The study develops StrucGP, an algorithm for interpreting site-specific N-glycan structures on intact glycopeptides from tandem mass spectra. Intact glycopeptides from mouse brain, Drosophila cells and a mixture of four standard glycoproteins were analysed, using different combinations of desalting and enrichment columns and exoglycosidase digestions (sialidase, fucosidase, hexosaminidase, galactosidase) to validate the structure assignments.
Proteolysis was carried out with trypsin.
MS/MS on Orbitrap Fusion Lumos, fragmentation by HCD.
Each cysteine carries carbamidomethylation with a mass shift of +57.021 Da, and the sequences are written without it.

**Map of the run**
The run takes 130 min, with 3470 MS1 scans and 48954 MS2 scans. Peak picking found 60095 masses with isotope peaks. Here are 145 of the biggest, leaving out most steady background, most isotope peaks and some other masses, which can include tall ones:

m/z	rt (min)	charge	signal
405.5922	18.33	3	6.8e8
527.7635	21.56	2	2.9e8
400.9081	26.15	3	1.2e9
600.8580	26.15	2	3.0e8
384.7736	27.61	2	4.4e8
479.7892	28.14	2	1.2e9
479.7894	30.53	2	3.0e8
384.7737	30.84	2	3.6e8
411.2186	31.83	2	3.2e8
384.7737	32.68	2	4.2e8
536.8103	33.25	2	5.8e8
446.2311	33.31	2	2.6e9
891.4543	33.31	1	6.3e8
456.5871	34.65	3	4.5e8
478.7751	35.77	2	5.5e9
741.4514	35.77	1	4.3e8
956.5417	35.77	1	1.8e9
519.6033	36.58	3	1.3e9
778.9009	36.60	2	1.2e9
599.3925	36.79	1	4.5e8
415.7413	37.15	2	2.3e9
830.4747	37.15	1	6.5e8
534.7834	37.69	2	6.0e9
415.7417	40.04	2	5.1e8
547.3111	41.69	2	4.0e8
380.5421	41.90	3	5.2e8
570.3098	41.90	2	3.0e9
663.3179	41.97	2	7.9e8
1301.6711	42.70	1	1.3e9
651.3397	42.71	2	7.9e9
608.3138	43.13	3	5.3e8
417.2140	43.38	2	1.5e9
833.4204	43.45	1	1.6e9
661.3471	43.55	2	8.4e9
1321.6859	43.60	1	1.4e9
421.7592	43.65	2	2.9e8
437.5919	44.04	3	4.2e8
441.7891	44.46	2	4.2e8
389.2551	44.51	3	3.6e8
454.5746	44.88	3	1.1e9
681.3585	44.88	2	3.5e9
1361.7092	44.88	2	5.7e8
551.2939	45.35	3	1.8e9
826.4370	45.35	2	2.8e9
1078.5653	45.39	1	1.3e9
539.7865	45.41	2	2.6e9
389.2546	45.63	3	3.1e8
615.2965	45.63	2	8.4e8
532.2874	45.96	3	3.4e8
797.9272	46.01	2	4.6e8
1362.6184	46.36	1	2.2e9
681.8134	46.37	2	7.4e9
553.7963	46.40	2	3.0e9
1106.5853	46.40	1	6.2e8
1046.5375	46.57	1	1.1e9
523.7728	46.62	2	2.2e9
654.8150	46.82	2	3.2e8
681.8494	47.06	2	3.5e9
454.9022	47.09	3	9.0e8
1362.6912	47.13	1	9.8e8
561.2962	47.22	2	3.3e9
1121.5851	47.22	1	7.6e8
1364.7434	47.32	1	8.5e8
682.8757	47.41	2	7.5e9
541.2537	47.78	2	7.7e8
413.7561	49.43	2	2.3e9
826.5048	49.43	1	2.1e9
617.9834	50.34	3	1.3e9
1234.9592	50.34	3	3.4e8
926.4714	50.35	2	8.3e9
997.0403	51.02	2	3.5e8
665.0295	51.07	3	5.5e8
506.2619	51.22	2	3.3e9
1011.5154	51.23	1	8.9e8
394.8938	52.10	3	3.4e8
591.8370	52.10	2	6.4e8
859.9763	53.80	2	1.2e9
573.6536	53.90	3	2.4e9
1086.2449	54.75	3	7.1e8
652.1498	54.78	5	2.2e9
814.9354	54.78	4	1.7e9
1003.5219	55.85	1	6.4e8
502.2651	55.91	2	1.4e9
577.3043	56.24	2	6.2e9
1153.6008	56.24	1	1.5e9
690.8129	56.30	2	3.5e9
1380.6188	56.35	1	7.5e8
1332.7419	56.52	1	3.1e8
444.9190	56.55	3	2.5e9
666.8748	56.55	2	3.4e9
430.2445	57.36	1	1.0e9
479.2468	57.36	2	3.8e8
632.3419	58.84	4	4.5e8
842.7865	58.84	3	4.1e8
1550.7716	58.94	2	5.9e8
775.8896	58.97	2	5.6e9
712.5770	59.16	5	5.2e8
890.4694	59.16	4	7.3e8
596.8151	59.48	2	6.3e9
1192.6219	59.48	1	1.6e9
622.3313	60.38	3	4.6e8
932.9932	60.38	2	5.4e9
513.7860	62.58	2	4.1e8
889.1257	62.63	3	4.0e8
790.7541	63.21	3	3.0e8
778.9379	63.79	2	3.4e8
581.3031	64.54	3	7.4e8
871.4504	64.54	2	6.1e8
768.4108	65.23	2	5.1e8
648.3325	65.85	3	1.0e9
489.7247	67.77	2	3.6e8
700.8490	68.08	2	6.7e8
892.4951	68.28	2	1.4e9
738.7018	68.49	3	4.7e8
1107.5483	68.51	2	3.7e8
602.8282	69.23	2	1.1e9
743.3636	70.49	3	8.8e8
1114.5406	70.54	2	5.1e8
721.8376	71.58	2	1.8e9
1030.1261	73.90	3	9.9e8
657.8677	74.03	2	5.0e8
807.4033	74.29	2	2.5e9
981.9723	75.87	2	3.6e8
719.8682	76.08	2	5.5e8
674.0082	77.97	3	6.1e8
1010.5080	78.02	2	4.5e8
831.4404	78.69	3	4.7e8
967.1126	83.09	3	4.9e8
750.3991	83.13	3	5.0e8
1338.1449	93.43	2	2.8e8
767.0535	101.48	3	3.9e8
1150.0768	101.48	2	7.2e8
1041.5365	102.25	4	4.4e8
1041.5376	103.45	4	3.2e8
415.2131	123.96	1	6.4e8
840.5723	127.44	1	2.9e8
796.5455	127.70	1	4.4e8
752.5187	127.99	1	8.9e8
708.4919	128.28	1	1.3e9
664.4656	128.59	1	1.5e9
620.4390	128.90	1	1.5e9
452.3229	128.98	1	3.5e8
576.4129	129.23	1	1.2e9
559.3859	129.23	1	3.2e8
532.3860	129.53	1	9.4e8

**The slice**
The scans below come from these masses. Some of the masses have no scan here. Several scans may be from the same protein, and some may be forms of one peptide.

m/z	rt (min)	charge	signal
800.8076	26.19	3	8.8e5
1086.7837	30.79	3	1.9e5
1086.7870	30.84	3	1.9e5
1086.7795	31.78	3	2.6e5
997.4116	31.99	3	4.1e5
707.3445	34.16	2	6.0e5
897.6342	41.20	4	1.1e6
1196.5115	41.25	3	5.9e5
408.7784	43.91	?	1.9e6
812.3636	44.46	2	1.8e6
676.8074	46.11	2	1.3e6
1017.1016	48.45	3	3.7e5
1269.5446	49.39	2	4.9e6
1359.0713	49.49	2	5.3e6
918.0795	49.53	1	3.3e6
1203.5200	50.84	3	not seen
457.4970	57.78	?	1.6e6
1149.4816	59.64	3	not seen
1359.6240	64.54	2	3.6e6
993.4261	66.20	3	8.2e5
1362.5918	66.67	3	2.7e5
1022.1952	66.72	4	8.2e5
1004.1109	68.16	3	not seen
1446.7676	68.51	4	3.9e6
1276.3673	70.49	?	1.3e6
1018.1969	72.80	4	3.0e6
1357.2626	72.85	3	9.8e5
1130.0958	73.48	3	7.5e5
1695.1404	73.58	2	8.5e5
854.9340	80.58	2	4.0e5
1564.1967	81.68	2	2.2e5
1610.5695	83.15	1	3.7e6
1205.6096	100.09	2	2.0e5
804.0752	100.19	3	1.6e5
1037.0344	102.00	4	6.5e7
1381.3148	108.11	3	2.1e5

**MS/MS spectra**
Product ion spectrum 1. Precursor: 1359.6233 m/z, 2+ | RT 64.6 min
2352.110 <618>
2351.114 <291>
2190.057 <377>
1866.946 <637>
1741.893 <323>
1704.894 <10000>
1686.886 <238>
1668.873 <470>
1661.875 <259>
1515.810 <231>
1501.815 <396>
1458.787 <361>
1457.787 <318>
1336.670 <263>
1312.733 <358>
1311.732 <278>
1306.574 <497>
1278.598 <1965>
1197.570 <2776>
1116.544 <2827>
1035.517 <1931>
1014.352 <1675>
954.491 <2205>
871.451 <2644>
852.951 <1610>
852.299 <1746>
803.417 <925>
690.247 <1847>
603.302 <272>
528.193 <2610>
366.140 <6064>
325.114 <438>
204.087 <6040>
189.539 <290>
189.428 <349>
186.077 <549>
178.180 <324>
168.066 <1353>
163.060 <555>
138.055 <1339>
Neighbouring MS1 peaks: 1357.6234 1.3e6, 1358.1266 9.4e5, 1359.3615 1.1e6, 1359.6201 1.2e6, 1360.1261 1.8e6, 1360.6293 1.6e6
Matched peaks: none made
Possible sequences: unassigned

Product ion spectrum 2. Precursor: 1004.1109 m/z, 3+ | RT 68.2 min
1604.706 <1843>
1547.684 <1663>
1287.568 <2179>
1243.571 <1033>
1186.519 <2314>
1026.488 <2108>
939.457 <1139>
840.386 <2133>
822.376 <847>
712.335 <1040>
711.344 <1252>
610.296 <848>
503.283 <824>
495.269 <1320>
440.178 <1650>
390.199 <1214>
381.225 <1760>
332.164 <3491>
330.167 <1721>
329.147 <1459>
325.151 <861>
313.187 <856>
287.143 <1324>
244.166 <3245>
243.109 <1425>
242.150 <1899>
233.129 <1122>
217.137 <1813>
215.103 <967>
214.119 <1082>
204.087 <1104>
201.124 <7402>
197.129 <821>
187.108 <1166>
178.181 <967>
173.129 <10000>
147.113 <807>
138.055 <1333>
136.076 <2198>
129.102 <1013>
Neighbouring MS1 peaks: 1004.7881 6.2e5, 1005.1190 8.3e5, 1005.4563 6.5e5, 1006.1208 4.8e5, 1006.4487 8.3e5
Matched peaks: 129.102 y1-H2O, 147.113 y1, 242.150 b2, 313.187 b3, 390.199 y3, 503.283 y4
Possible sequences:
  QLAPGMVQQMQSVCSDCN[Deamidated]GEGEVINEK picked at isotope +1 (tentative, 50%)
  QLAPGMVQ[Deamidated]QMQSVCSDCNGEGEVINEK picked at isotope +1 (doubtful, 5%)

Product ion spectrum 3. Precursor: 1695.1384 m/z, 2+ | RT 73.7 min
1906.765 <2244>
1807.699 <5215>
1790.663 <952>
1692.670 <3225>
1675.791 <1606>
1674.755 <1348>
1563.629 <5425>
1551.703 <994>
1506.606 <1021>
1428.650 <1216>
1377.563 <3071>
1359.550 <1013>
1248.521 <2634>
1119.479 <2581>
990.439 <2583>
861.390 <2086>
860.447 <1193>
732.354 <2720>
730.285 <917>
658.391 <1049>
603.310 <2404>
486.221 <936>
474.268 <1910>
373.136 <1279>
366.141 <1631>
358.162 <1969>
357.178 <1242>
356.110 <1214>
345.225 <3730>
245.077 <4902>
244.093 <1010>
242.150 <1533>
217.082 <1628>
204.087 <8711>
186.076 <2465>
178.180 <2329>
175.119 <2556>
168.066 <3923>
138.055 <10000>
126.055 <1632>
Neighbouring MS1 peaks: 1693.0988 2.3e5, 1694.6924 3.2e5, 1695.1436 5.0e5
Matched peaks: 175.119 y1, 217.082 a2, 242.150 IQ internal, 244.093 QD internal, 245.077 b2, 345.225 y3, 357.178 IQD internal, 358.162 b3, 373.136 QDE internal, 474.268 y4, 486.221 b4, 603.310 y5, 730.285 b6, 732.354 y6, 861.390 y7, 990.439 y8, 1119.479 y9, 1248.521 y10, 1359.550 y11-H2O, 1377.563 y11, 1506.606 y12, 1563.629 y13, 1692.670 y14, 1790.663 y15-NH3, 1807.699 y15, 1906.765 y16
Possible sequences:
  DEIQDEEDDDDYVDEGEEEEEEEEEGLR picked at isotope +1 (confident, 99%)

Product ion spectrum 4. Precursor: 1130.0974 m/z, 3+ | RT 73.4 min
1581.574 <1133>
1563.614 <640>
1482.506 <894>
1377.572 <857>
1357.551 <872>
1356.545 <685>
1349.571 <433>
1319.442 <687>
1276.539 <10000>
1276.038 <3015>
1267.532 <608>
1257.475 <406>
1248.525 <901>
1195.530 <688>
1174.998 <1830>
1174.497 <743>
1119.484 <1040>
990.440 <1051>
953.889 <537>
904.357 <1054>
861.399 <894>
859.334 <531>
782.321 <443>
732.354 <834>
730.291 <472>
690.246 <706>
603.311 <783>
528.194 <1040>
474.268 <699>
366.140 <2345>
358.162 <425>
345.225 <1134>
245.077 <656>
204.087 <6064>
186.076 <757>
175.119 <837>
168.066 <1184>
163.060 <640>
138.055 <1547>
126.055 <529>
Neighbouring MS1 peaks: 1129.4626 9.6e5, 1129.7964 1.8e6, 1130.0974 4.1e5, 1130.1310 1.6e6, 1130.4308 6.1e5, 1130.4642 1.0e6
Matched peaks: 175.119 y1, 245.077 b2, 345.225 y3, 358.162 b3, 474.268 y4, 603.311 y5, 730.291 b6, 732.354 y6, 782.321 y13²⁺, 859.334 b7, 861.399 y7, 904.357 y15²⁺, 953.889 y16²⁺, 990.440 y8, 1119.484 y9, 1248.525 y10, 1319.442 b11, 1377.572 y11, 1482.506 b12, 1581.574 b13
Possible sequences:
  DEIQDEEDDDDYVDEGEEEEEEEEEGLR (confident, 99%)

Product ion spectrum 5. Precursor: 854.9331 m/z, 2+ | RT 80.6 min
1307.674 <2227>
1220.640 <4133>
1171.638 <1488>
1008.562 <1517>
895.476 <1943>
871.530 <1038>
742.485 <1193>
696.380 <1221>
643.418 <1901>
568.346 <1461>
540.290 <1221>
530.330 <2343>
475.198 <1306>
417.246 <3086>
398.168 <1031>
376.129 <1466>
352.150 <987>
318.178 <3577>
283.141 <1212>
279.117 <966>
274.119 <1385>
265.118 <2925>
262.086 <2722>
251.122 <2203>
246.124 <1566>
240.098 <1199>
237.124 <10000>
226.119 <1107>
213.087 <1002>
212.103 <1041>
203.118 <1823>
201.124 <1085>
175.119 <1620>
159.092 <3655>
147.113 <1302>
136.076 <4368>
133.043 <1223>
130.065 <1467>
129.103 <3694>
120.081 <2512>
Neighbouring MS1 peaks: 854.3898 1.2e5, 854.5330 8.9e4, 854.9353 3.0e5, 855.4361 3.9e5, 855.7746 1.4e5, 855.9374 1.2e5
Matched peaks: 129.103 y1-H2O, 136.076 imm. Y, 147.113 y1, 159.092 imm. W, 237.124 a2, 246.124 SW-CO internal, 265.118 b2, 274.119 SW internal, 318.178 y3, 352.150 b3, 417.246 y4, 530.330 y5, 643.418 y6, 742.485 y7, 871.530 y8, 1171.638 y11
Possible sequences:
  TYSWDNAQ[Deamidated]VILVGNK (tentative, 45%)
  TYSWDNAQ[Deamidated]VLLVGNK (tentative, 45%)
I/L variants: identical fragment masses.

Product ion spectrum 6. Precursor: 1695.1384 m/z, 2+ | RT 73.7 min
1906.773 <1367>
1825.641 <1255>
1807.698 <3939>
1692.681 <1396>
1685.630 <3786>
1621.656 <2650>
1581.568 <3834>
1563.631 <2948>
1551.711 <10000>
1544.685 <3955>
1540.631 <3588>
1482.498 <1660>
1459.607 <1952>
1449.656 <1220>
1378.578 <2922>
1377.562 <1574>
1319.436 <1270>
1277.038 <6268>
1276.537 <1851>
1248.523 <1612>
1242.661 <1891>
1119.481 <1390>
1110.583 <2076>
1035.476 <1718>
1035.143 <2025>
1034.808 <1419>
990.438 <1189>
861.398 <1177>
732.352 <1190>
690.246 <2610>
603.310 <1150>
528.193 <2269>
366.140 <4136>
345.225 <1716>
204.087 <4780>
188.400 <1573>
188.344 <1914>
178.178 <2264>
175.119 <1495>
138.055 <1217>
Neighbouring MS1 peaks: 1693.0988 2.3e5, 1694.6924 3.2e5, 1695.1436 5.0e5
Matched peaks: 175.119 y1, 345.225 y3, 603.310 y5, 732.352 y6, 861.398 y7, 990.438 y8, 1119.481 y9, 1248.523 y10, 1319.436 b11, 1377.562 y11, 1482.498 b12, 1563.631 y13, 1581.568 b13, 1685.630 prec-H2O²⁺, 1692.681 y14, 1807.698 y15, 1825.641 b15, 1906.773 y16
Possible sequences:
  DEIQDEEDDDDYVDEGEEEEEEEEEGLR picked at isotope +1 (confident, 99%)

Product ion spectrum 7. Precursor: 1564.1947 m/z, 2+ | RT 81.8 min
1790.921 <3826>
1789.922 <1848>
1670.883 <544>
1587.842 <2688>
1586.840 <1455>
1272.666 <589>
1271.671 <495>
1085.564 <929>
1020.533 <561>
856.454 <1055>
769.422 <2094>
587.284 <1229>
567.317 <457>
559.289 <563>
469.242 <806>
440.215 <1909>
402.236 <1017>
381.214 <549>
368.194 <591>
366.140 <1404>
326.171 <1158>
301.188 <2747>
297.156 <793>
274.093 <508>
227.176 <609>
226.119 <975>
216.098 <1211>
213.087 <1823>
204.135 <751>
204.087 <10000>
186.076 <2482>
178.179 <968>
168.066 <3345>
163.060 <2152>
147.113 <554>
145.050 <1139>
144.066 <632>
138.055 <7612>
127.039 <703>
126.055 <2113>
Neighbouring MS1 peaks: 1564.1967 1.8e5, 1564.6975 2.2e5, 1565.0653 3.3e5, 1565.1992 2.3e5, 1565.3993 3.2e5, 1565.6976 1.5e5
Matched peaks: 138.055 oxonium HexNAc fragment, 144.066 oxonium HexNAc fragment, 147.113 y1, 168.066 oxonium HexNAc-2H2O, 186.076 oxonium HexNAc-H2O, 204.087 oxonium HexNAc, 227.176 b2, 366.140 oxonium HexHexNAc, 381.214 y3, 567.317 y5, 1020.533 b8, 1586.840 Y0, 1587.842 Y0+i, 1789.922 Y1, 1790.921 Y1+i
Possible sequences:
  ILFWAQNFSVAYK, glycosylated (about 1541 Da of glycan, composition uncertain) (fairly confident, 90%)

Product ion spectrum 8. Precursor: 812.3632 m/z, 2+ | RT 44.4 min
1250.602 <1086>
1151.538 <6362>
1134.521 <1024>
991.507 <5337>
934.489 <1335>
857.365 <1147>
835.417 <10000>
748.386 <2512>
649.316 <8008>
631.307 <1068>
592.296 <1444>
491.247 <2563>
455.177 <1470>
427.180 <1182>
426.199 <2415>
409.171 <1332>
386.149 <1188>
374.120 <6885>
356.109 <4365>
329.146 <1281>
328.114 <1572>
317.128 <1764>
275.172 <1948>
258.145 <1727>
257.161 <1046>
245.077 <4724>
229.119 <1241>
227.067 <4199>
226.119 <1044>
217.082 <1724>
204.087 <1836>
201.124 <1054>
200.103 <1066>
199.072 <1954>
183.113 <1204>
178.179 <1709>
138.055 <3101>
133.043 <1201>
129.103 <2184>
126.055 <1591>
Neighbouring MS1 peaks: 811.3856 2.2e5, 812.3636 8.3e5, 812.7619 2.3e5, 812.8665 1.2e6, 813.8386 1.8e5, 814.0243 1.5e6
Matched peaks: 129.103 y1-H2O, 133.043 imm. C(cam), 201.124 EV-CO internal, 217.082 a2, 227.067 b2-H2O, 229.119 EV internal, 245.077 b2, 257.161 y2-H2O, 258.145 y2-NH3, 275.172 y2, 317.128 VCG internal, 356.109 b3-H2O, 374.120 b3, 455.177 b4-H2O, 491.247 y4, 592.296 y5, 631.307 y6-H2O, 649.316 y6, 748.386 y7, 835.417 y8, 934.489 y9, 991.507 y10, 1134.521 y11-NH3, 1151.538 y11, 1250.602 y12
Possible sequences:
  EDEVCGVSVGTSEQK (confident, 99%)

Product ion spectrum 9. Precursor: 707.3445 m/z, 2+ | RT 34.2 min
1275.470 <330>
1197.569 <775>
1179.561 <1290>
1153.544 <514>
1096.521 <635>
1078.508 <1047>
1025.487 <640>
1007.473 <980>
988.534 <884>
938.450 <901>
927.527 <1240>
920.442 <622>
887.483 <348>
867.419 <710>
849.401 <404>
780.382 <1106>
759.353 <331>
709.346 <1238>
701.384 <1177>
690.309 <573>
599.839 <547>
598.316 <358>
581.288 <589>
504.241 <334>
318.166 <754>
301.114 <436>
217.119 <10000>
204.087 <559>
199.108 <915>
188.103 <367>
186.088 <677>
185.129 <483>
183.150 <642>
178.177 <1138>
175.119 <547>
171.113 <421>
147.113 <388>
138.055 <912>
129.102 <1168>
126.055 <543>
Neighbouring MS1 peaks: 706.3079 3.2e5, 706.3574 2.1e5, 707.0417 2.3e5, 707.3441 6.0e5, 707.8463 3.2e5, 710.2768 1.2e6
Matched peaks: 171.113 AV internal, 185.129 b2, 199.108 y2-H2O, 217.119 y2, 318.166 y3, 504.241 b10-H2O²⁺, 581.288 b5, 709.346 b6, 780.382 b7, 849.401 b8-H2O, 867.419 b8, 920.442 b9-H2O, 938.450 b9, 1007.473 b10-H2O, 1025.487 b10, 1078.508 b11-H2O, 1096.521 b11, 1179.561 b12-H2O, 1197.569 b12
Possible sequences:
  LAVCHQASASATPT (confident, 99%)

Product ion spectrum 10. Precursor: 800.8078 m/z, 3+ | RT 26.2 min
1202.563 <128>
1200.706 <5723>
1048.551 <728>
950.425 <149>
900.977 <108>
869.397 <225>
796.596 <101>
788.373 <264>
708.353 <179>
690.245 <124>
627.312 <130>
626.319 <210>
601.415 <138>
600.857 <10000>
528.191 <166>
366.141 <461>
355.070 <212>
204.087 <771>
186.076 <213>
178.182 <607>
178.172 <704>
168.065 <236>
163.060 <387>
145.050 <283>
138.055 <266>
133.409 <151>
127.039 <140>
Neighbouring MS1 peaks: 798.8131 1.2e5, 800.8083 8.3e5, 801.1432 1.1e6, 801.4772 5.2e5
Matched peaks: 600.857 y10²⁺, 1200.706 b11
Possible sequences:
  IAVEDSVLLLFSLKNFIHTLK (tentative, 60%)

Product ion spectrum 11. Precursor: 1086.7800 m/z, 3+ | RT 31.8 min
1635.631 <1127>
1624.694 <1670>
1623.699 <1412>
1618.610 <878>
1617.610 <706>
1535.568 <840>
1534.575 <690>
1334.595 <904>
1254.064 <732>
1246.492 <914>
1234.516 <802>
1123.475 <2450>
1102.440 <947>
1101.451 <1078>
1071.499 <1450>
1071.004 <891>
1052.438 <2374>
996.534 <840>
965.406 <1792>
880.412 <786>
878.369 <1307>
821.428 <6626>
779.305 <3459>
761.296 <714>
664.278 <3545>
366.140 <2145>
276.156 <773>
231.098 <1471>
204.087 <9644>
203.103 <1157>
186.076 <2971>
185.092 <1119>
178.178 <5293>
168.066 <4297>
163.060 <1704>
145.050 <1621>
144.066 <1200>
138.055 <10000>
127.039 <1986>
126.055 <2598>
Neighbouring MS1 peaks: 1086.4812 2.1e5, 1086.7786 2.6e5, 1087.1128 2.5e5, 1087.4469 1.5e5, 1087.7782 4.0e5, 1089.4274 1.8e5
Matched peaks: 203.103 a2, 231.098 b2, 276.156 y2, 664.278 y6, 761.296 y7-H2O, 779.305 y7, 878.369 y8, 965.406 y9, 1052.438 y10, 1101.451 b10, 1123.475 y11, 1234.516 y12-NH3, 1534.575 b14, 1535.568 b14+i, 1617.610 b15-H2O, 1618.610 b15-H2O+i, 1623.699 y16, 1624.694 y16+i, 1635.631 b15
Possible sequences:
  TETSSNHSQESGCETPSSTQASSVN[Deamidated]GTDDEK (fairly confident, 90%)

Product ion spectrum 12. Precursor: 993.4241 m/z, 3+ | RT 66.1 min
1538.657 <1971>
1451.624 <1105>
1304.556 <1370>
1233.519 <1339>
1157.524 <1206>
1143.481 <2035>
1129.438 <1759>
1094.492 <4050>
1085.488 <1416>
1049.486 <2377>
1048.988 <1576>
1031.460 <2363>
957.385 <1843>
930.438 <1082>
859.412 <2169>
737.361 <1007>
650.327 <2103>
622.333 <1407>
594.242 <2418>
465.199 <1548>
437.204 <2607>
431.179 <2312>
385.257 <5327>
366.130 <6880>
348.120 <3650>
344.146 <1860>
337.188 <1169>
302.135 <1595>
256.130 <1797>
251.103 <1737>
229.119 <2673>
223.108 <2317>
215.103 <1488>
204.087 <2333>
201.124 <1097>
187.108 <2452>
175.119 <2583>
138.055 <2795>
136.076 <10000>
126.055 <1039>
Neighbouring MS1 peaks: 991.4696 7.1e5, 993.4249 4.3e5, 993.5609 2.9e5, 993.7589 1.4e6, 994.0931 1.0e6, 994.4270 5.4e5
Matched peaks: 136.076 imm. Y, 175.119 y1, 187.108 SV internal, 201.124 VT internal, 215.103 DV internal, 223.108 a2, 229.119 VE internal, 251.103 b2, 256.130 PAS internal, 302.135 SDV internal, 344.146 DVE internal, 348.120 b3-H2O, 366.130 b3, 385.257 y3, 431.179 SDVE internal, 437.204 a4, 465.199 b4, 594.242 b5, 859.412 y8-H3PO4, 957.385 y8, 1031.460 y10-H3PO4, 1094.492 y22-H3PO4²⁺, 1129.438 y10, 1143.481 y22²⁺, 1233.519 y12-H3PO4, 1304.556 y13-H3PO4, 1451.624 y14-H3PO4, 1538.657 y15-H3PO4
Possible sequences:
  YSDVEVPASVTGHSFASDGDSGTCS[Phospho]PLR (leaning, 70%)
  YSDVEVPASVTGHSFASDGDSGT[Phospho]CSPLR (doubtful, 10%)
  YSDVEVPASVTGHSFASDGDS[Phospho]GTCSPLR (doubtful, 5%)
Too few site-determining ions to place the modification firmly.

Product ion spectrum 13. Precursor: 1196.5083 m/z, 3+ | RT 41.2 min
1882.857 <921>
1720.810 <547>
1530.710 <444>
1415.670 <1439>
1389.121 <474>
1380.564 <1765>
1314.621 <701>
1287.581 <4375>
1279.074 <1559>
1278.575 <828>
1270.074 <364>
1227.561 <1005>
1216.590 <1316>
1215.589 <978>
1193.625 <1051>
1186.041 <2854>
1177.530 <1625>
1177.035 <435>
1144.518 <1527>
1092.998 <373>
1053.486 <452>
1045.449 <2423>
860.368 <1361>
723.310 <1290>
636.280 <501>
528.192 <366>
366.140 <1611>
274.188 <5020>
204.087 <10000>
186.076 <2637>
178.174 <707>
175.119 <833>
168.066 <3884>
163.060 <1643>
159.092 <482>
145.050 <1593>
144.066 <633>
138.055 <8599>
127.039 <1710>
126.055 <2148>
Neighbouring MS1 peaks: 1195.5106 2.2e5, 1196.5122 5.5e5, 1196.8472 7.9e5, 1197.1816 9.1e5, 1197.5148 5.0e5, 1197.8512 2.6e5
Matched peaks: 138.055 oxonium HexNAc fragment, 144.066 oxonium HexNAc fragment, 159.092 imm. W, 168.066 oxonium HexNAc-2H2O, 175.119 y1, 186.076 oxonium HexNAc-H2O, 204.087 oxonium HexNAc, 274.188 y2, 366.140 oxonium HexHexNAc, 528.192 oxonium Hex2HexNAc, 636.280 y5, 723.310 y6, 860.368 y7, 1045.449 y9, 1092.998 y20²⁺, 1144.518 y10, 1186.041 Y0²⁺, 1227.561 b11, 1287.581 Y1²⁺, 1314.621 y12, 1389.121 Y2²⁺, 1415.670 y13, 1530.710 y14
Possible sequences:
  WPADKEN[Glycan:HexNAc2Hex5]DTGIVGQHSSCDVR (fairly confident, 90%)

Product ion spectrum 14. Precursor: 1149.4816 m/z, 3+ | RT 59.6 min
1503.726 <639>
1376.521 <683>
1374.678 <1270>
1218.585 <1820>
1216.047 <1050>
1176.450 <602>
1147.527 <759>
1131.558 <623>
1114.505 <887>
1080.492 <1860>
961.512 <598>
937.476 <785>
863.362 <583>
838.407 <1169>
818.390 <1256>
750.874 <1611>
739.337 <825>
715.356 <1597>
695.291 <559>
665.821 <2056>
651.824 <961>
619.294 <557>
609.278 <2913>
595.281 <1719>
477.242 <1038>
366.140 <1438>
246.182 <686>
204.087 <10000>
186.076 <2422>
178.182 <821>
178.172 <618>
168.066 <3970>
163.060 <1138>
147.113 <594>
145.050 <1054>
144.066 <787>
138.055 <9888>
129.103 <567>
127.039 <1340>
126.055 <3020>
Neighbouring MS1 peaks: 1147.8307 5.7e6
Matched peaks: 138.055 oxonium HexNAc fragment, 144.066 oxonium HexNAc fragment, 168.066 oxonium HexNAc-2H2O, 186.076 oxonium HexNAc-H2O, 204.087 oxonium HexNAc, 366.140 oxonium HexHexNAc, 477.242 y5, 739.337 y7, 838.407 y8, 937.476 y9, 1114.505 Y0²⁺, 1131.558 y11, 1216.047 Y1²⁺, 1218.585 y12, 1374.678 y14, 1503.726 y15
Possible sequences:
  AMN[Glycan:HexNAc2Hex5]SSSFEGVSGHVVFDASGSR picked at isotope +2 (fairly confident, 90%)

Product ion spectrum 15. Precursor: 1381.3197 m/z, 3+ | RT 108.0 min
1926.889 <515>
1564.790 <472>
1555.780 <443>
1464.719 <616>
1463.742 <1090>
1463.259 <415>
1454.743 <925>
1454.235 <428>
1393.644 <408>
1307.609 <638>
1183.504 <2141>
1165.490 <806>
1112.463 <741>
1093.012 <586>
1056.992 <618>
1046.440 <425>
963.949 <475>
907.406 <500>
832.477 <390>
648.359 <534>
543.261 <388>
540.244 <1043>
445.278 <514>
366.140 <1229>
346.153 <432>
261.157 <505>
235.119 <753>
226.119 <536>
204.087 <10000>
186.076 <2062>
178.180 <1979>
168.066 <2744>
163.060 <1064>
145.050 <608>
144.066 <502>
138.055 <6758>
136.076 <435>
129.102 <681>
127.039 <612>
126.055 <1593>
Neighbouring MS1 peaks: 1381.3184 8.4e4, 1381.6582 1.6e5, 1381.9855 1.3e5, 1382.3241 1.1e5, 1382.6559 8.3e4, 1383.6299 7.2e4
Matched peaks: none made
Possible sequences: unassigned

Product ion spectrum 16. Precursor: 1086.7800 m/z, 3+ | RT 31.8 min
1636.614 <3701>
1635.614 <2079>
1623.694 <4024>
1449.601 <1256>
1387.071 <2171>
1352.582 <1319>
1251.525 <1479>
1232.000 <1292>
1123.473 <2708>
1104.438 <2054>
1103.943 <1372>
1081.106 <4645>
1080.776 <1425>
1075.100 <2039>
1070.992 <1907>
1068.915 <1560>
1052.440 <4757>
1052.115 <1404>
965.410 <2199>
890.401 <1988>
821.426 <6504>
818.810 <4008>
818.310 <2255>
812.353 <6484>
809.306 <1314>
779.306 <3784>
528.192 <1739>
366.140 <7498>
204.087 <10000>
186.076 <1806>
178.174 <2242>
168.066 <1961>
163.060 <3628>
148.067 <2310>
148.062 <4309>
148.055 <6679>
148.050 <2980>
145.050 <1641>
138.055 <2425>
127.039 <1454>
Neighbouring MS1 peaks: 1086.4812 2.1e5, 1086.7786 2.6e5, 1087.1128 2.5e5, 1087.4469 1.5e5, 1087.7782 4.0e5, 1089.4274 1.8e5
Same precursor as scan 11 and at about the same time. Shared peaks include scan 11's b15, y7, y9, y10, y11 and y16.
Matched peaks: 779.306 y7, 809.306 b15-H2O²⁺, 812.353 y16²⁺, 818.310 b15²⁺, 818.810 b15²⁺+i, 965.410 y9, 1052.440 y10, 1080.776 prec-H2O³⁺, 1081.106 prec-NH3³⁺, 1103.943 b21²⁺, 1104.438 b21²⁺+i, 1123.473 y11, 1232.000 b24-NH3²⁺, 1251.525 y12, 1352.582 y13, 1623.694 y16, 1635.614 b15, 1636.614 b15+i
Possible sequences:
  TETSSNHSQESGCETPSSTQASSVN[Deamidated]GTDDEK (tentative, 50%)

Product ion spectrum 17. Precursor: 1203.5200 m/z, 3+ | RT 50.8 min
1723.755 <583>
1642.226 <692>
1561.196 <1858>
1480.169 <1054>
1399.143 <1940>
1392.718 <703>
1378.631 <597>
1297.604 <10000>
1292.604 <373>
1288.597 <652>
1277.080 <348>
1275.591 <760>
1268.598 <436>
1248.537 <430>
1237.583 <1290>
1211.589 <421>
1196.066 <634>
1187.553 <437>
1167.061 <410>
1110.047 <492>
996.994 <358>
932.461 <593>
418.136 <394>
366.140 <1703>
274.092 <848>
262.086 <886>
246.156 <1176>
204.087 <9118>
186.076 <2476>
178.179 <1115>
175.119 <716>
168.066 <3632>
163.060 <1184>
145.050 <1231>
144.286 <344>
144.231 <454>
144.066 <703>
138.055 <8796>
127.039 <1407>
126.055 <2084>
Matched peaks: 138.055 oxonium HexNAc fragment, 144.066 oxonium HexNAc fragment, 168.066 oxonium HexNAc-2H2O, 175.119 y1, 186.076 oxonium HexNAc-H2O, 204.087 oxonium HexNAc, 246.156 y2, 262.086 b2, 366.140 oxonium HexHexNAc, 932.461 y8, 1196.066 Y0²⁺, 1297.604 Y1²⁺, 1399.143 Y2²⁺, 1480.169 Y3²⁺, 1561.196 Y4²⁺, 1642.226 Y5²⁺
Possible sequences:
  TCNPETFPLRNESLQCPTAR plus an N-glycan near 1216 Da; its composition is open, taking the precursor as the M+1 isotope peak (fairly confident, 90%)

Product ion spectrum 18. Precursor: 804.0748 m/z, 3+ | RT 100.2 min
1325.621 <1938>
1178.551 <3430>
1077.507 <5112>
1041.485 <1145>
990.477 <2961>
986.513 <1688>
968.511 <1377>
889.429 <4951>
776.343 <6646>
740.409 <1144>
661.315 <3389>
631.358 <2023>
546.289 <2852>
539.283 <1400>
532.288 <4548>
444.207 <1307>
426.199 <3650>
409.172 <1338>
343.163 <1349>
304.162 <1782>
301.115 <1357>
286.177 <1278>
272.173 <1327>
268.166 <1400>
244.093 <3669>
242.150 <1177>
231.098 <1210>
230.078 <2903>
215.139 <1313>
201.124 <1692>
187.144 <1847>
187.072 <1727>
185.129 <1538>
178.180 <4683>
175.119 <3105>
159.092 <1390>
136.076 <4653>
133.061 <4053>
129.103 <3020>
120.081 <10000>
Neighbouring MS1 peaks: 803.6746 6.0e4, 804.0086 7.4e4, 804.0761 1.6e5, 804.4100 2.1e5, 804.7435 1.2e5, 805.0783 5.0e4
Matched peaks: 120.081 imm. F, 175.119 y1, 185.129 b2, 187.144 TI-CO internal, 215.139 TI internal, 231.098 TE internal, 242.150 IQ internal, 268.166 b3-H2O, 286.177 b3, 304.162 y2, 546.289 y4, 661.315 y5, 776.343 y6, 889.429 y7, 968.511 b9-H2O, 986.513 b9, 990.477 y8, 1077.507 y9, 1178.551 y10, 1325.621 y11
Possible sequences:
  IATIQQTTEVFTSTLDDLEER (confident, 99%)

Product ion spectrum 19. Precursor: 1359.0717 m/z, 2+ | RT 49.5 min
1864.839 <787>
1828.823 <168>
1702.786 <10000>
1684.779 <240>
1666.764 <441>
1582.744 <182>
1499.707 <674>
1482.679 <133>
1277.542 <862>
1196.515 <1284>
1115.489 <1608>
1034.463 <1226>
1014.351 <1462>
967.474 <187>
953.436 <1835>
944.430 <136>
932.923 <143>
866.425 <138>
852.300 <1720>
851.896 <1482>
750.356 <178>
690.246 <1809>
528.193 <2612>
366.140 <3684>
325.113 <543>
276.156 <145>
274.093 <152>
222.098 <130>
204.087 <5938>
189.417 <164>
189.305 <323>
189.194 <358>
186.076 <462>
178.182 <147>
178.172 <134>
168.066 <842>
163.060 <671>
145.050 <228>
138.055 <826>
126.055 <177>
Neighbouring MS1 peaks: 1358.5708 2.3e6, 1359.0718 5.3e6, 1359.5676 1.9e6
Matched peaks: 138.055 oxonium HexNAc fragment, 168.066 oxonium HexNAc-2H2O, 186.076 oxonium HexNAc-H2O, 204.087 oxonium HexNAc, 276.156 y2, 366.140 oxonium HexHexNAc, 528.193 oxonium Hex2HexNAc, 750.356 Y0²⁺, 851.896 Y1²⁺, 866.425 y7, 953.436 Y2²⁺, 967.474 y8, 1034.463 Y3²⁺, 1115.489 Y4²⁺, 1196.515 Y5²⁺, 1499.707 Y0, 1702.786 Y1
Possible sequences:
  SISN[Glycan:HexNAc2Hex5]MTSQEFVEK picked at isotope +1 (fairly confident, 90%)

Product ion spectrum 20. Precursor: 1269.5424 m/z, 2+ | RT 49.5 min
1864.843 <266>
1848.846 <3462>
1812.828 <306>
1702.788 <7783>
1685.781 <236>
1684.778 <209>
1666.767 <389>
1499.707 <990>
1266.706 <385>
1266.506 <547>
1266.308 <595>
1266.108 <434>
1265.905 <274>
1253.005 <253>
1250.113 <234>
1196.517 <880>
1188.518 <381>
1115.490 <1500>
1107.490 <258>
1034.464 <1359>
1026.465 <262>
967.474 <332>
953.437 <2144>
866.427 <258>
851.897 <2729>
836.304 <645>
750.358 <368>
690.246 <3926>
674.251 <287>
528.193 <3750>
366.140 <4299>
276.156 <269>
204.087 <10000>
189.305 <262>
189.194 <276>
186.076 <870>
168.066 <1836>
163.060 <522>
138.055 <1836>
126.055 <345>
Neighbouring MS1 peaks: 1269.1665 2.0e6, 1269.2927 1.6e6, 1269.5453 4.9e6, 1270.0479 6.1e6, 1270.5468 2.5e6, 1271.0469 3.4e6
Matched peaks: 138.055 oxonium HexNAc fragment, 168.066 oxonium HexNAc-2H2O, 186.076 oxonium HexNAc-H2O, 204.087 oxonium HexNAc, 276.156 y2, 366.140 oxonium HexHexNAc, 528.193 oxonium Hex2HexNAc, 750.358 Y0²⁺, 851.897 Y1²⁺, 866.427 y7, 953.437 Y2²⁺, 967.474 y8, 1026.465 Y2+Fuc²⁺, 1034.464 Y3²⁺, 1107.490 b10-H2O, 1115.490 Y4²⁺, 1196.517 Y5²⁺, 1499.707 Y0, 1702.788 Y1, 1848.846 Y1+Fuc
Possible sequences:
  SISN[Glycan:HexNAc2Hex3Fuc1]MTSQEFVEK (fairly confident, 90%)

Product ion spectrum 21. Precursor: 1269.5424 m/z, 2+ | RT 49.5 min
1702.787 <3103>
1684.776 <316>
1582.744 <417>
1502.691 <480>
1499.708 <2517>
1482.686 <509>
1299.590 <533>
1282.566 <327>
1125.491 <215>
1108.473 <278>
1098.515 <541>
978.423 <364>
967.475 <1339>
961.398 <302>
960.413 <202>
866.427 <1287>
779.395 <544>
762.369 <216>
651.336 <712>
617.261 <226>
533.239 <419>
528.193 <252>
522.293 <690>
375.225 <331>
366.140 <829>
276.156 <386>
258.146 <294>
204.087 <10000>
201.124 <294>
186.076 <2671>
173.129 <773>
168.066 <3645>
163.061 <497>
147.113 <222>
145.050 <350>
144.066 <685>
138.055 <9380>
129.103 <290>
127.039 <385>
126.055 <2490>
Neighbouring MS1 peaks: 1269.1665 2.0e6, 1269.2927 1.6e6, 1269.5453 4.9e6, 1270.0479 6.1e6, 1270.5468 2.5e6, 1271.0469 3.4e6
Matched peaks: 129.103 y1-H2O, 138.055 oxonium HexNAc fragment, 144.066 oxonium HexNAc fragment, 147.113 y1, 168.066 oxonium HexNAc-2H2O, 173.129 a2, 186.076 oxonium HexNAc-H2O, 201.124 b2, 204.087 oxonium HexNAc, 258.146 y2-H2O, 276.156 y2, 366.140 oxonium HexHexNAc, 375.225 y3, 522.293 y4, 528.193 oxonium Hex2HexNAc, 533.239 b5, 617.261 b6-NH3, 651.336 y5, 762.369 y6-NH3, 779.395 y6, 866.427 y7, 960.413 b9-H2O, 961.398 b9-NH3, 967.475 y8, 978.423 b9, 1098.515 y9, 1108.473 b10-NH3, 1125.491 b10, 1282.566 y11-NH3, 1299.590 y11, 1499.708 Y0, 1702.787 Y1
Possible sequences:
  SISN[Glycan:HexNAc2Hex3Fuc1]MTSQEFVEK (fairly confident, 90%)

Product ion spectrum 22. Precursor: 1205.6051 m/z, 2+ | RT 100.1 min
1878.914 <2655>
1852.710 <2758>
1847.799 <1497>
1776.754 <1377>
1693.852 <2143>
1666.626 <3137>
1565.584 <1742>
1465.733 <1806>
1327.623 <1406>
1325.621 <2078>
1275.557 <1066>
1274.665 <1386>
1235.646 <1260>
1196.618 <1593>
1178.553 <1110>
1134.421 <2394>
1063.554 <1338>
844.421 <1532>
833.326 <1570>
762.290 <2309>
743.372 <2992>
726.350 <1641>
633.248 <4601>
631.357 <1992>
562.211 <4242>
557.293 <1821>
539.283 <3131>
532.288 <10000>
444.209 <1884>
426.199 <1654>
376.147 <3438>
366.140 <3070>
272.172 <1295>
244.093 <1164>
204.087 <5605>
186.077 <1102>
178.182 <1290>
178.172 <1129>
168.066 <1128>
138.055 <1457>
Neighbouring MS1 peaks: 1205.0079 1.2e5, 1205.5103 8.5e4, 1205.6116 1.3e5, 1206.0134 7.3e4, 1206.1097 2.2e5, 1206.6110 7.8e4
Matched peaks: 1178.553 y10, 1196.618 prec-H2O²⁺, 1325.621 y11
Possible sequences:
  IATIQQTTEVFTSTLDDLEER (tentative, 60%)
  FDGALNVDLTEFQTNLVPYPR picked at isotope +1 (doubtful, 10%)
Another sequence also explains some of the peaks.
Probable co-eluting peptide: DNLTLWTSDTQGDEAEAGEGGEN/2 at m/z 1205.01, with 376.147 y4, 444.209 b4, 557.293 b5, 562.211 y6, 633.248 y7, 743.372 b6, 762.290 y8, 833.326 y9, 844.421 b7, 1134.421 y12, 1565.584 y16, 1666.626 y17, 1776.754 b16, 1847.799 b17, 1852.710 y18

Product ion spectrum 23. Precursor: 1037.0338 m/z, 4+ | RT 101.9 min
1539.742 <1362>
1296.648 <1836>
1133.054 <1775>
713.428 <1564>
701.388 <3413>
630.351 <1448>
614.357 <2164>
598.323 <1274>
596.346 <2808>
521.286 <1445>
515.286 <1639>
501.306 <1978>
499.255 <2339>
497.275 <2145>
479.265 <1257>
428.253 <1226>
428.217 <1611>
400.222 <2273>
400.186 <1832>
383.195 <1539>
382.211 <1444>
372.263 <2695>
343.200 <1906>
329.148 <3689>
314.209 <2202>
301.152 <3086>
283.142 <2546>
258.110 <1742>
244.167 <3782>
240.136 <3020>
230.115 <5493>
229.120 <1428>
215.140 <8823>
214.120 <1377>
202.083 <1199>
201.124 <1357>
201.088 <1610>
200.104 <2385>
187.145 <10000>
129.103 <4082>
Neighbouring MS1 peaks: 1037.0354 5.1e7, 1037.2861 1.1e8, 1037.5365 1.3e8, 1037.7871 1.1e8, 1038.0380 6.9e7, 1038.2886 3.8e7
Matched peaks: 129.103 y1-H2O, 240.136 b3, 244.167 y2, 382.211 b5, 479.265 b6, 501.306 y5
Possible sequences:
  AAPAAPANLEAFSNLCLDDKKAAVAEPMPPEPSGLVASVPK picked at isotope +1 (doubtful, 30%)
  TLINAEDPPM[Oxidation]VVVRKFVHLLDQSDQDFQEELDLM[Oxidation]K (doubtful, 10%)
Another sequence also explains some of the peaks.

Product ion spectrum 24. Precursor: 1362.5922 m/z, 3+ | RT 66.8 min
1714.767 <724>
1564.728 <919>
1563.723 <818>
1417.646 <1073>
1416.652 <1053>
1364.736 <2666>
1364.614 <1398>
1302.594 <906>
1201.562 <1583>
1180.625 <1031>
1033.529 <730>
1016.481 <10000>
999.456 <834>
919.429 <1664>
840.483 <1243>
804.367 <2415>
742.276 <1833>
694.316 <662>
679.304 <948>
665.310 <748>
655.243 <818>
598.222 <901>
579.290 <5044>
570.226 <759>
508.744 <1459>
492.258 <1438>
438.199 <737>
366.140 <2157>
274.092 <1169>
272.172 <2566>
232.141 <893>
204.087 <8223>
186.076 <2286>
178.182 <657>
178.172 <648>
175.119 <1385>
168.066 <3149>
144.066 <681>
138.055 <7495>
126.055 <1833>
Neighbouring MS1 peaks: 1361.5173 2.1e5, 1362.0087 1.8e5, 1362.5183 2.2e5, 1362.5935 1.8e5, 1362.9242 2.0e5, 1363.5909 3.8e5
Matched peaks: 175.119 y1, 232.141 y2, 438.199 PPQD internal, 492.258 y4, 508.744 y9²⁺, 570.226 a6, 579.290 y5, 598.222 b6, 655.243 b7, 694.316 y6, 742.276 b8, 804.367 y7-H2O, 919.429 y8, 999.456 y9-NH3, 1016.481 y9, 1201.562 y11, 1416.652 y13, 1417.646 y13+i, 1563.723 y14, 1564.728 y14+i
Possible sequences:
  DNSGSHGSPTSGM[Oxidation]LHGVFFSCNTEFNTGQPPQDSPYGR (fairly confident, 90%)

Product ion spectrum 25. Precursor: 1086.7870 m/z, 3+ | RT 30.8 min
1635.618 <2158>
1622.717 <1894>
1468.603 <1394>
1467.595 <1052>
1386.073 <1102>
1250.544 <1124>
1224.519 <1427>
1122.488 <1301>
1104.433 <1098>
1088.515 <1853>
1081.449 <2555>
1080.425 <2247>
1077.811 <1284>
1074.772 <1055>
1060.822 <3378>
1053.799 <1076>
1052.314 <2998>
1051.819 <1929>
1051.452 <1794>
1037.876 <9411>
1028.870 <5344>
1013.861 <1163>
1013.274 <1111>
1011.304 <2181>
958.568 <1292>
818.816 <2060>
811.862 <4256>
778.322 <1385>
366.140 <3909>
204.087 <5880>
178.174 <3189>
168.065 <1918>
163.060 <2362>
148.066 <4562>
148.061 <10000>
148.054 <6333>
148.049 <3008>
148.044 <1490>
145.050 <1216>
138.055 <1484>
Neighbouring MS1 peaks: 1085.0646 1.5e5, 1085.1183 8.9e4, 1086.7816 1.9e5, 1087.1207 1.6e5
Matched peaks: 778.322 y7, 811.862 y16²⁺, 1051.452 y10, 1122.488 y11, 1250.544 y12, 1622.717 y16, 1635.618 b15
Possible sequences:
  TETSSNHSQESGCETPSSTQASSVNGTDDEK picked at isotope +1 (tentative, 55%)

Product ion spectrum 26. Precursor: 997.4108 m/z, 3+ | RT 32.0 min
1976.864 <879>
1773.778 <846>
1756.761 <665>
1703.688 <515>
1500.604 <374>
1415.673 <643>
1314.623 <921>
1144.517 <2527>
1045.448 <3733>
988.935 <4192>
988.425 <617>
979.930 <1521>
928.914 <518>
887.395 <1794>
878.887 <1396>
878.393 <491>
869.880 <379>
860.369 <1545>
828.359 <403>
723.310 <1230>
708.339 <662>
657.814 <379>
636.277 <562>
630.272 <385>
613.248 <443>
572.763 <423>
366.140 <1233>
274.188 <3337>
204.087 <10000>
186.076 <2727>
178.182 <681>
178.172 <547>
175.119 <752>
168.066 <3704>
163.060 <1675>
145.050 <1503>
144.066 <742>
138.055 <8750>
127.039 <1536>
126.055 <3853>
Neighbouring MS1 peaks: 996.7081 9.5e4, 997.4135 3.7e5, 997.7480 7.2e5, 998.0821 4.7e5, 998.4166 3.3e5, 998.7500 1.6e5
Matched peaks: 138.055 oxonium HexNAc fragment, 144.066 oxonium HexNAc fragment, 168.066 oxonium HexNAc-2H2O, 175.119 y1, 186.076 oxonium HexNAc-H2O, 204.087 oxonium HexNAc, 274.188 y2, 366.140 oxonium HexHexNAc, 572.763 y10²⁺, 613.248 b6-NH3, 630.272 b6, 636.277 y5, 657.814 y12²⁺, 708.339 y13²⁺, 723.310 y6, 860.369 y7, 887.395 Y0²⁺, 988.425 y8, 988.935 Y1²⁺, 1045.448 y9, 1144.517 y10, 1314.623 y12, 1415.673 y13, 1500.604 b14, 1773.778 Y0, 1976.864 Y1
Possible sequences:
  EN[Glycan:HexNAc2Hex5]DTGIVGQHSSCDVR (fairly confident, 90%)

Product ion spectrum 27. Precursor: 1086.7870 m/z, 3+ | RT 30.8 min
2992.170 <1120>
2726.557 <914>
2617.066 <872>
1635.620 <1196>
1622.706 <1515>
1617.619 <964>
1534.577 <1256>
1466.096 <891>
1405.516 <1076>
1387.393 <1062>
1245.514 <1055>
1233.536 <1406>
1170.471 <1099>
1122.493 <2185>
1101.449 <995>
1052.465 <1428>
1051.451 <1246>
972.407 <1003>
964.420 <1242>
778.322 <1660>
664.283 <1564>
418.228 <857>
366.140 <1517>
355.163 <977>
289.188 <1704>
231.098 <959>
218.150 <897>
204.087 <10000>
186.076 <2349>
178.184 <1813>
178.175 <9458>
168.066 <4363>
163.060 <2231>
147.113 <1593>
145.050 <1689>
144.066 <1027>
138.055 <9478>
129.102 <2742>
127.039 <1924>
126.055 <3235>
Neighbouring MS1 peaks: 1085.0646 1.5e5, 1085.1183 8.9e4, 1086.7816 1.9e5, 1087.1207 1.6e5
Matched peaks: 129.102 y1-H2O, 147.113 y1, 231.098 b2, 664.283 y6, 778.322 y7, 964.420 y9, 972.407 b9, 1051.451 y10, 1101.449 b10, 1122.493 y11, 1170.471 b11-H2O, 1233.536 y12-NH3, 1245.514 b12, 1405.516 b13, 1534.577 b14, 1617.619 b15-H2O, 1622.706 y16, 1635.620 b15
Possible sequences:
  TETSSNHSQESGCETPSSTQASSVNGTDDEK picked at isotope +1 (fairly confident, 90%)

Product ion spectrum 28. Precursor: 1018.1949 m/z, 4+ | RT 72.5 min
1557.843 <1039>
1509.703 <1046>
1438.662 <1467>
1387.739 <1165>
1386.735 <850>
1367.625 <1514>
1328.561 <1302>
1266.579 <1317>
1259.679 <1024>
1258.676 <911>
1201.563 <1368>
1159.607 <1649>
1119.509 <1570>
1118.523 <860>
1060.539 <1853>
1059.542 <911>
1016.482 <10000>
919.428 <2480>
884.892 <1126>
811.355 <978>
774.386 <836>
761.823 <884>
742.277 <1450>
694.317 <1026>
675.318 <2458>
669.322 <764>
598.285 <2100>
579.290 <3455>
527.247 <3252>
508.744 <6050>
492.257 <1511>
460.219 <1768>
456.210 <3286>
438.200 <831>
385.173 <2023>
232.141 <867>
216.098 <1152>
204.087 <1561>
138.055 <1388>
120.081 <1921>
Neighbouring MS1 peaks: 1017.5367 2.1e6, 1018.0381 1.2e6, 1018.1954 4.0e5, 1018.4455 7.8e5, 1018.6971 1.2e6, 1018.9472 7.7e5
Relative to scan 24, the neutral mass is about 16.00 Da lighter. The peaks in common include that scan's y2, y4, y5, y6, y8, y9, y9²⁺ and y11.
Matched peaks: 120.081 imm. F, 216.098 NT internal, 232.141 y2, 438.200 PPQD internal, 460.219 y8²⁺, 492.257 y4, 508.744 y9²⁺, 579.290 y5, 694.317 y6, 742.277 b8, 761.823 b16²⁺, 811.355 b17²⁺, 884.892 b18²⁺, 919.428 y8, 1016.482 y9, 1201.563 y11, 1328.561 b14
Possible sequences:
  DNSGSHGSPTSGMLHGVFFSCNTEFNTGQPPQDSPYGR (fairly confident, 90%)

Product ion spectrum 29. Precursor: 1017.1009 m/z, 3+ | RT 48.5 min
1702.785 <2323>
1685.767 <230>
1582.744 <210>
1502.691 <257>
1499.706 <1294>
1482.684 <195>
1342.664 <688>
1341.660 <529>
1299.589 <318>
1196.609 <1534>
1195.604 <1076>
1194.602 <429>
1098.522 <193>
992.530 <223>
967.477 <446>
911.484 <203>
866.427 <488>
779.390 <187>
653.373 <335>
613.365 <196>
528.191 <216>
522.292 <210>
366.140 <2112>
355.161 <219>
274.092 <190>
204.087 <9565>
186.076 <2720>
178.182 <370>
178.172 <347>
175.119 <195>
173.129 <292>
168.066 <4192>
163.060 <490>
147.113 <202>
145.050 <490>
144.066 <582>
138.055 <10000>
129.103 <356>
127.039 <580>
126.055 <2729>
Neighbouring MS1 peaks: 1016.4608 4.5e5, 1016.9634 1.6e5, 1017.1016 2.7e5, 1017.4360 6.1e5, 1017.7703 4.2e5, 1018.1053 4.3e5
Matched peaks: 129.103 y1-H2O, 138.055 oxonium HexNAc fragment, 144.066 oxonium HexNAc fragment, 147.113 y1, 168.066 oxonium HexNAc-2H2O, 173.129 a2, 186.076 oxonium HexNAc-H2O, 204.087 oxonium HexNAc, 366.140 oxonium HexHexNAc, 522.292 y4, 528.191 oxonium Hex2HexNAc, 779.390 y6, 866.427 y7, 967.477 y8, 1098.522 y9, 1299.589 y11, 1499.706 Y0, 1702.785 Y1
Possible sequences:
  SISNMTSQEFVEK carrying about 1550 Da of N-glycan of unsettled composition (fairly confident, 90%)

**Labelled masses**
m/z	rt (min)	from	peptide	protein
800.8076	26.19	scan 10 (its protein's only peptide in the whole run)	IAVEDSVLLLFSLKNFIHTLK (uncertain)	HEATR1, if the peptide is right (rests on one peptide)
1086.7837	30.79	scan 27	TETSSNHSQESGCETPSSTQASSVNGTDDEK picked at isotope +1	Homer2
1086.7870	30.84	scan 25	TETSSNHSQESGCETPSSTQASSVNGTDDEK picked at isotope +1 (uncertain)	Homer2, if the peptide is right
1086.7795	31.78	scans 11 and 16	TETSSNHSQESGCETPSSTQASSVN[Deamidated]GTDDEK	Homer2
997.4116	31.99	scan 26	EN[Glycan:HexNAc2Hex5]DTGIVGQHSSCDVR	Entpd2
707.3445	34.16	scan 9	LAVCHQASASATPT	Slc25a18
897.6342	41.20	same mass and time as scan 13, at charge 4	WPADKEN[Glycan:HexNAc2Hex5]DTGIVGQHSSCDVR	Entpd2
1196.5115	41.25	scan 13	WPADKEN[Glycan:HexNAc2Hex5]DTGIVGQHSSCDVR	Entpd2
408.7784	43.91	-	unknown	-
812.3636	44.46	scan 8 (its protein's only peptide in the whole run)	EDEVCGVSVGTSEQK	Ly6g6e (rests on one peptide)
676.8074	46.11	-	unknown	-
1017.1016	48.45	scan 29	SISNMTSQEFVEK plus an N-glycan near 1550 Da; its composition is open	Gabbr1
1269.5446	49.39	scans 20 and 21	SISN[Glycan:HexNAc2Hex3Fuc1]MTSQEFVEK	Gabbr1
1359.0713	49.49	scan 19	SISN[Glycan:HexNAc2Hex5]MTSQEFVEK picked at isotope +1	Gabbr1
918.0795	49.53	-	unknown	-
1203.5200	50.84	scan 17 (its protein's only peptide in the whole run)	TCNPETFPLRNESLQCPTAR plus an N-glycan near 1216 Da; its composition is open, taking the precursor as the M+1 isotope peak	Slc44a2 (rests on one peptide)
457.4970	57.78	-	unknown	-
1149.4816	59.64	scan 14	AMN[Glycan:HexNAc2Hex5]SSSFEGVSGHVVFDASGSR picked at isotope +2	Gabbr1
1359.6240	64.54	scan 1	unknown	-
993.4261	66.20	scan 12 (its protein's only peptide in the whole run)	YSDVEVPASVTGHSFASDGDSGTCS[Phospho]PLR (site uncertain)	Add1 (rests on one peptide)
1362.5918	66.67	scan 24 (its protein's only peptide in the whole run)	DNSGSHGSPTSGM[Oxidation]LHGVFFSCNTEFNTGQPPQDSPYGR	Phyhip (rests on one peptide)
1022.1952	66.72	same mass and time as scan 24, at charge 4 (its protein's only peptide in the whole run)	DNSGSHGSPTSGM[Oxidation]LHGVFFSCNTEFNTGQPPQDSPYGR	Phyhip (rests on one peptide)
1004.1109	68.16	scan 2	QLAPGMVQQMQSVCSDCN[Deamidated]GEGEVINEK picked at isotope +1 (uncertain)	Dnaja2, if the peptide is right
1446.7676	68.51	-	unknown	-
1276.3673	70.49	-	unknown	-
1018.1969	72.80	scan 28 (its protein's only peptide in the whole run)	DNSGSHGSPTSGMLHGVFFSCNTEFNTGQPPQDSPYGR	Phyhip (rests on one peptide)
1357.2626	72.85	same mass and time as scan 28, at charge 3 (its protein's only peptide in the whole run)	DNSGSHGSPTSGMLHGVFFSCNTEFNTGQPPQDSPYGR	Phyhip (rests on one peptide)
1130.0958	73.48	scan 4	DEIQDEEDDDDYVDEGEEEEEEEEEGLR	Anp32e
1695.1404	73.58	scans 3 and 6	DEIQDEEDDDDYVDEGEEEEEEEEEGLR picked at isotope +1	Anp32e
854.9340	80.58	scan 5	TYSWDNAQ[Deamidated]VILVGNK (I or L uncertain)	Rab3a (or a close relative)
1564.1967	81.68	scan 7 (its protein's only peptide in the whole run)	ILFWAQNFSVAYK plus an N-glycan near 1541 Da; its composition is open	Atp6ap1 (rests on one peptide)
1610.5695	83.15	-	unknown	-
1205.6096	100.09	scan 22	IATIQQTTEVFTSTLDDLEER (uncertain)	Gabbr1, if the peptide is right
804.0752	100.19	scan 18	IATIQQTTEVFTSTLDDLEER	Gabbr1
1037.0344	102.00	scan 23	AAPAAPANLEAFSNLCLDDKKAAVAEPMPPEPSGLVASVPK picked at isotope +1 (only a guess)	-
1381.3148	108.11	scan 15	unknown	-

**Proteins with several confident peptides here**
- Scans 13 and 26: 2 peptides of Ectonucleoside triphosphate diphosphohydrolase 2 (Entpd2, O55026). These scans cover residues 58-78 of its 495 residues.
- Scans 14, 18, 19, 20, 21 and 29: 3 peptides of Gamma-aminobutyric acid type B receptor subunit 1 (Gabbr1, Q9WV18). These scans cover residues 308-328, 436-448 and 511-532 of its 960 residues. Scan 22 may belong here too.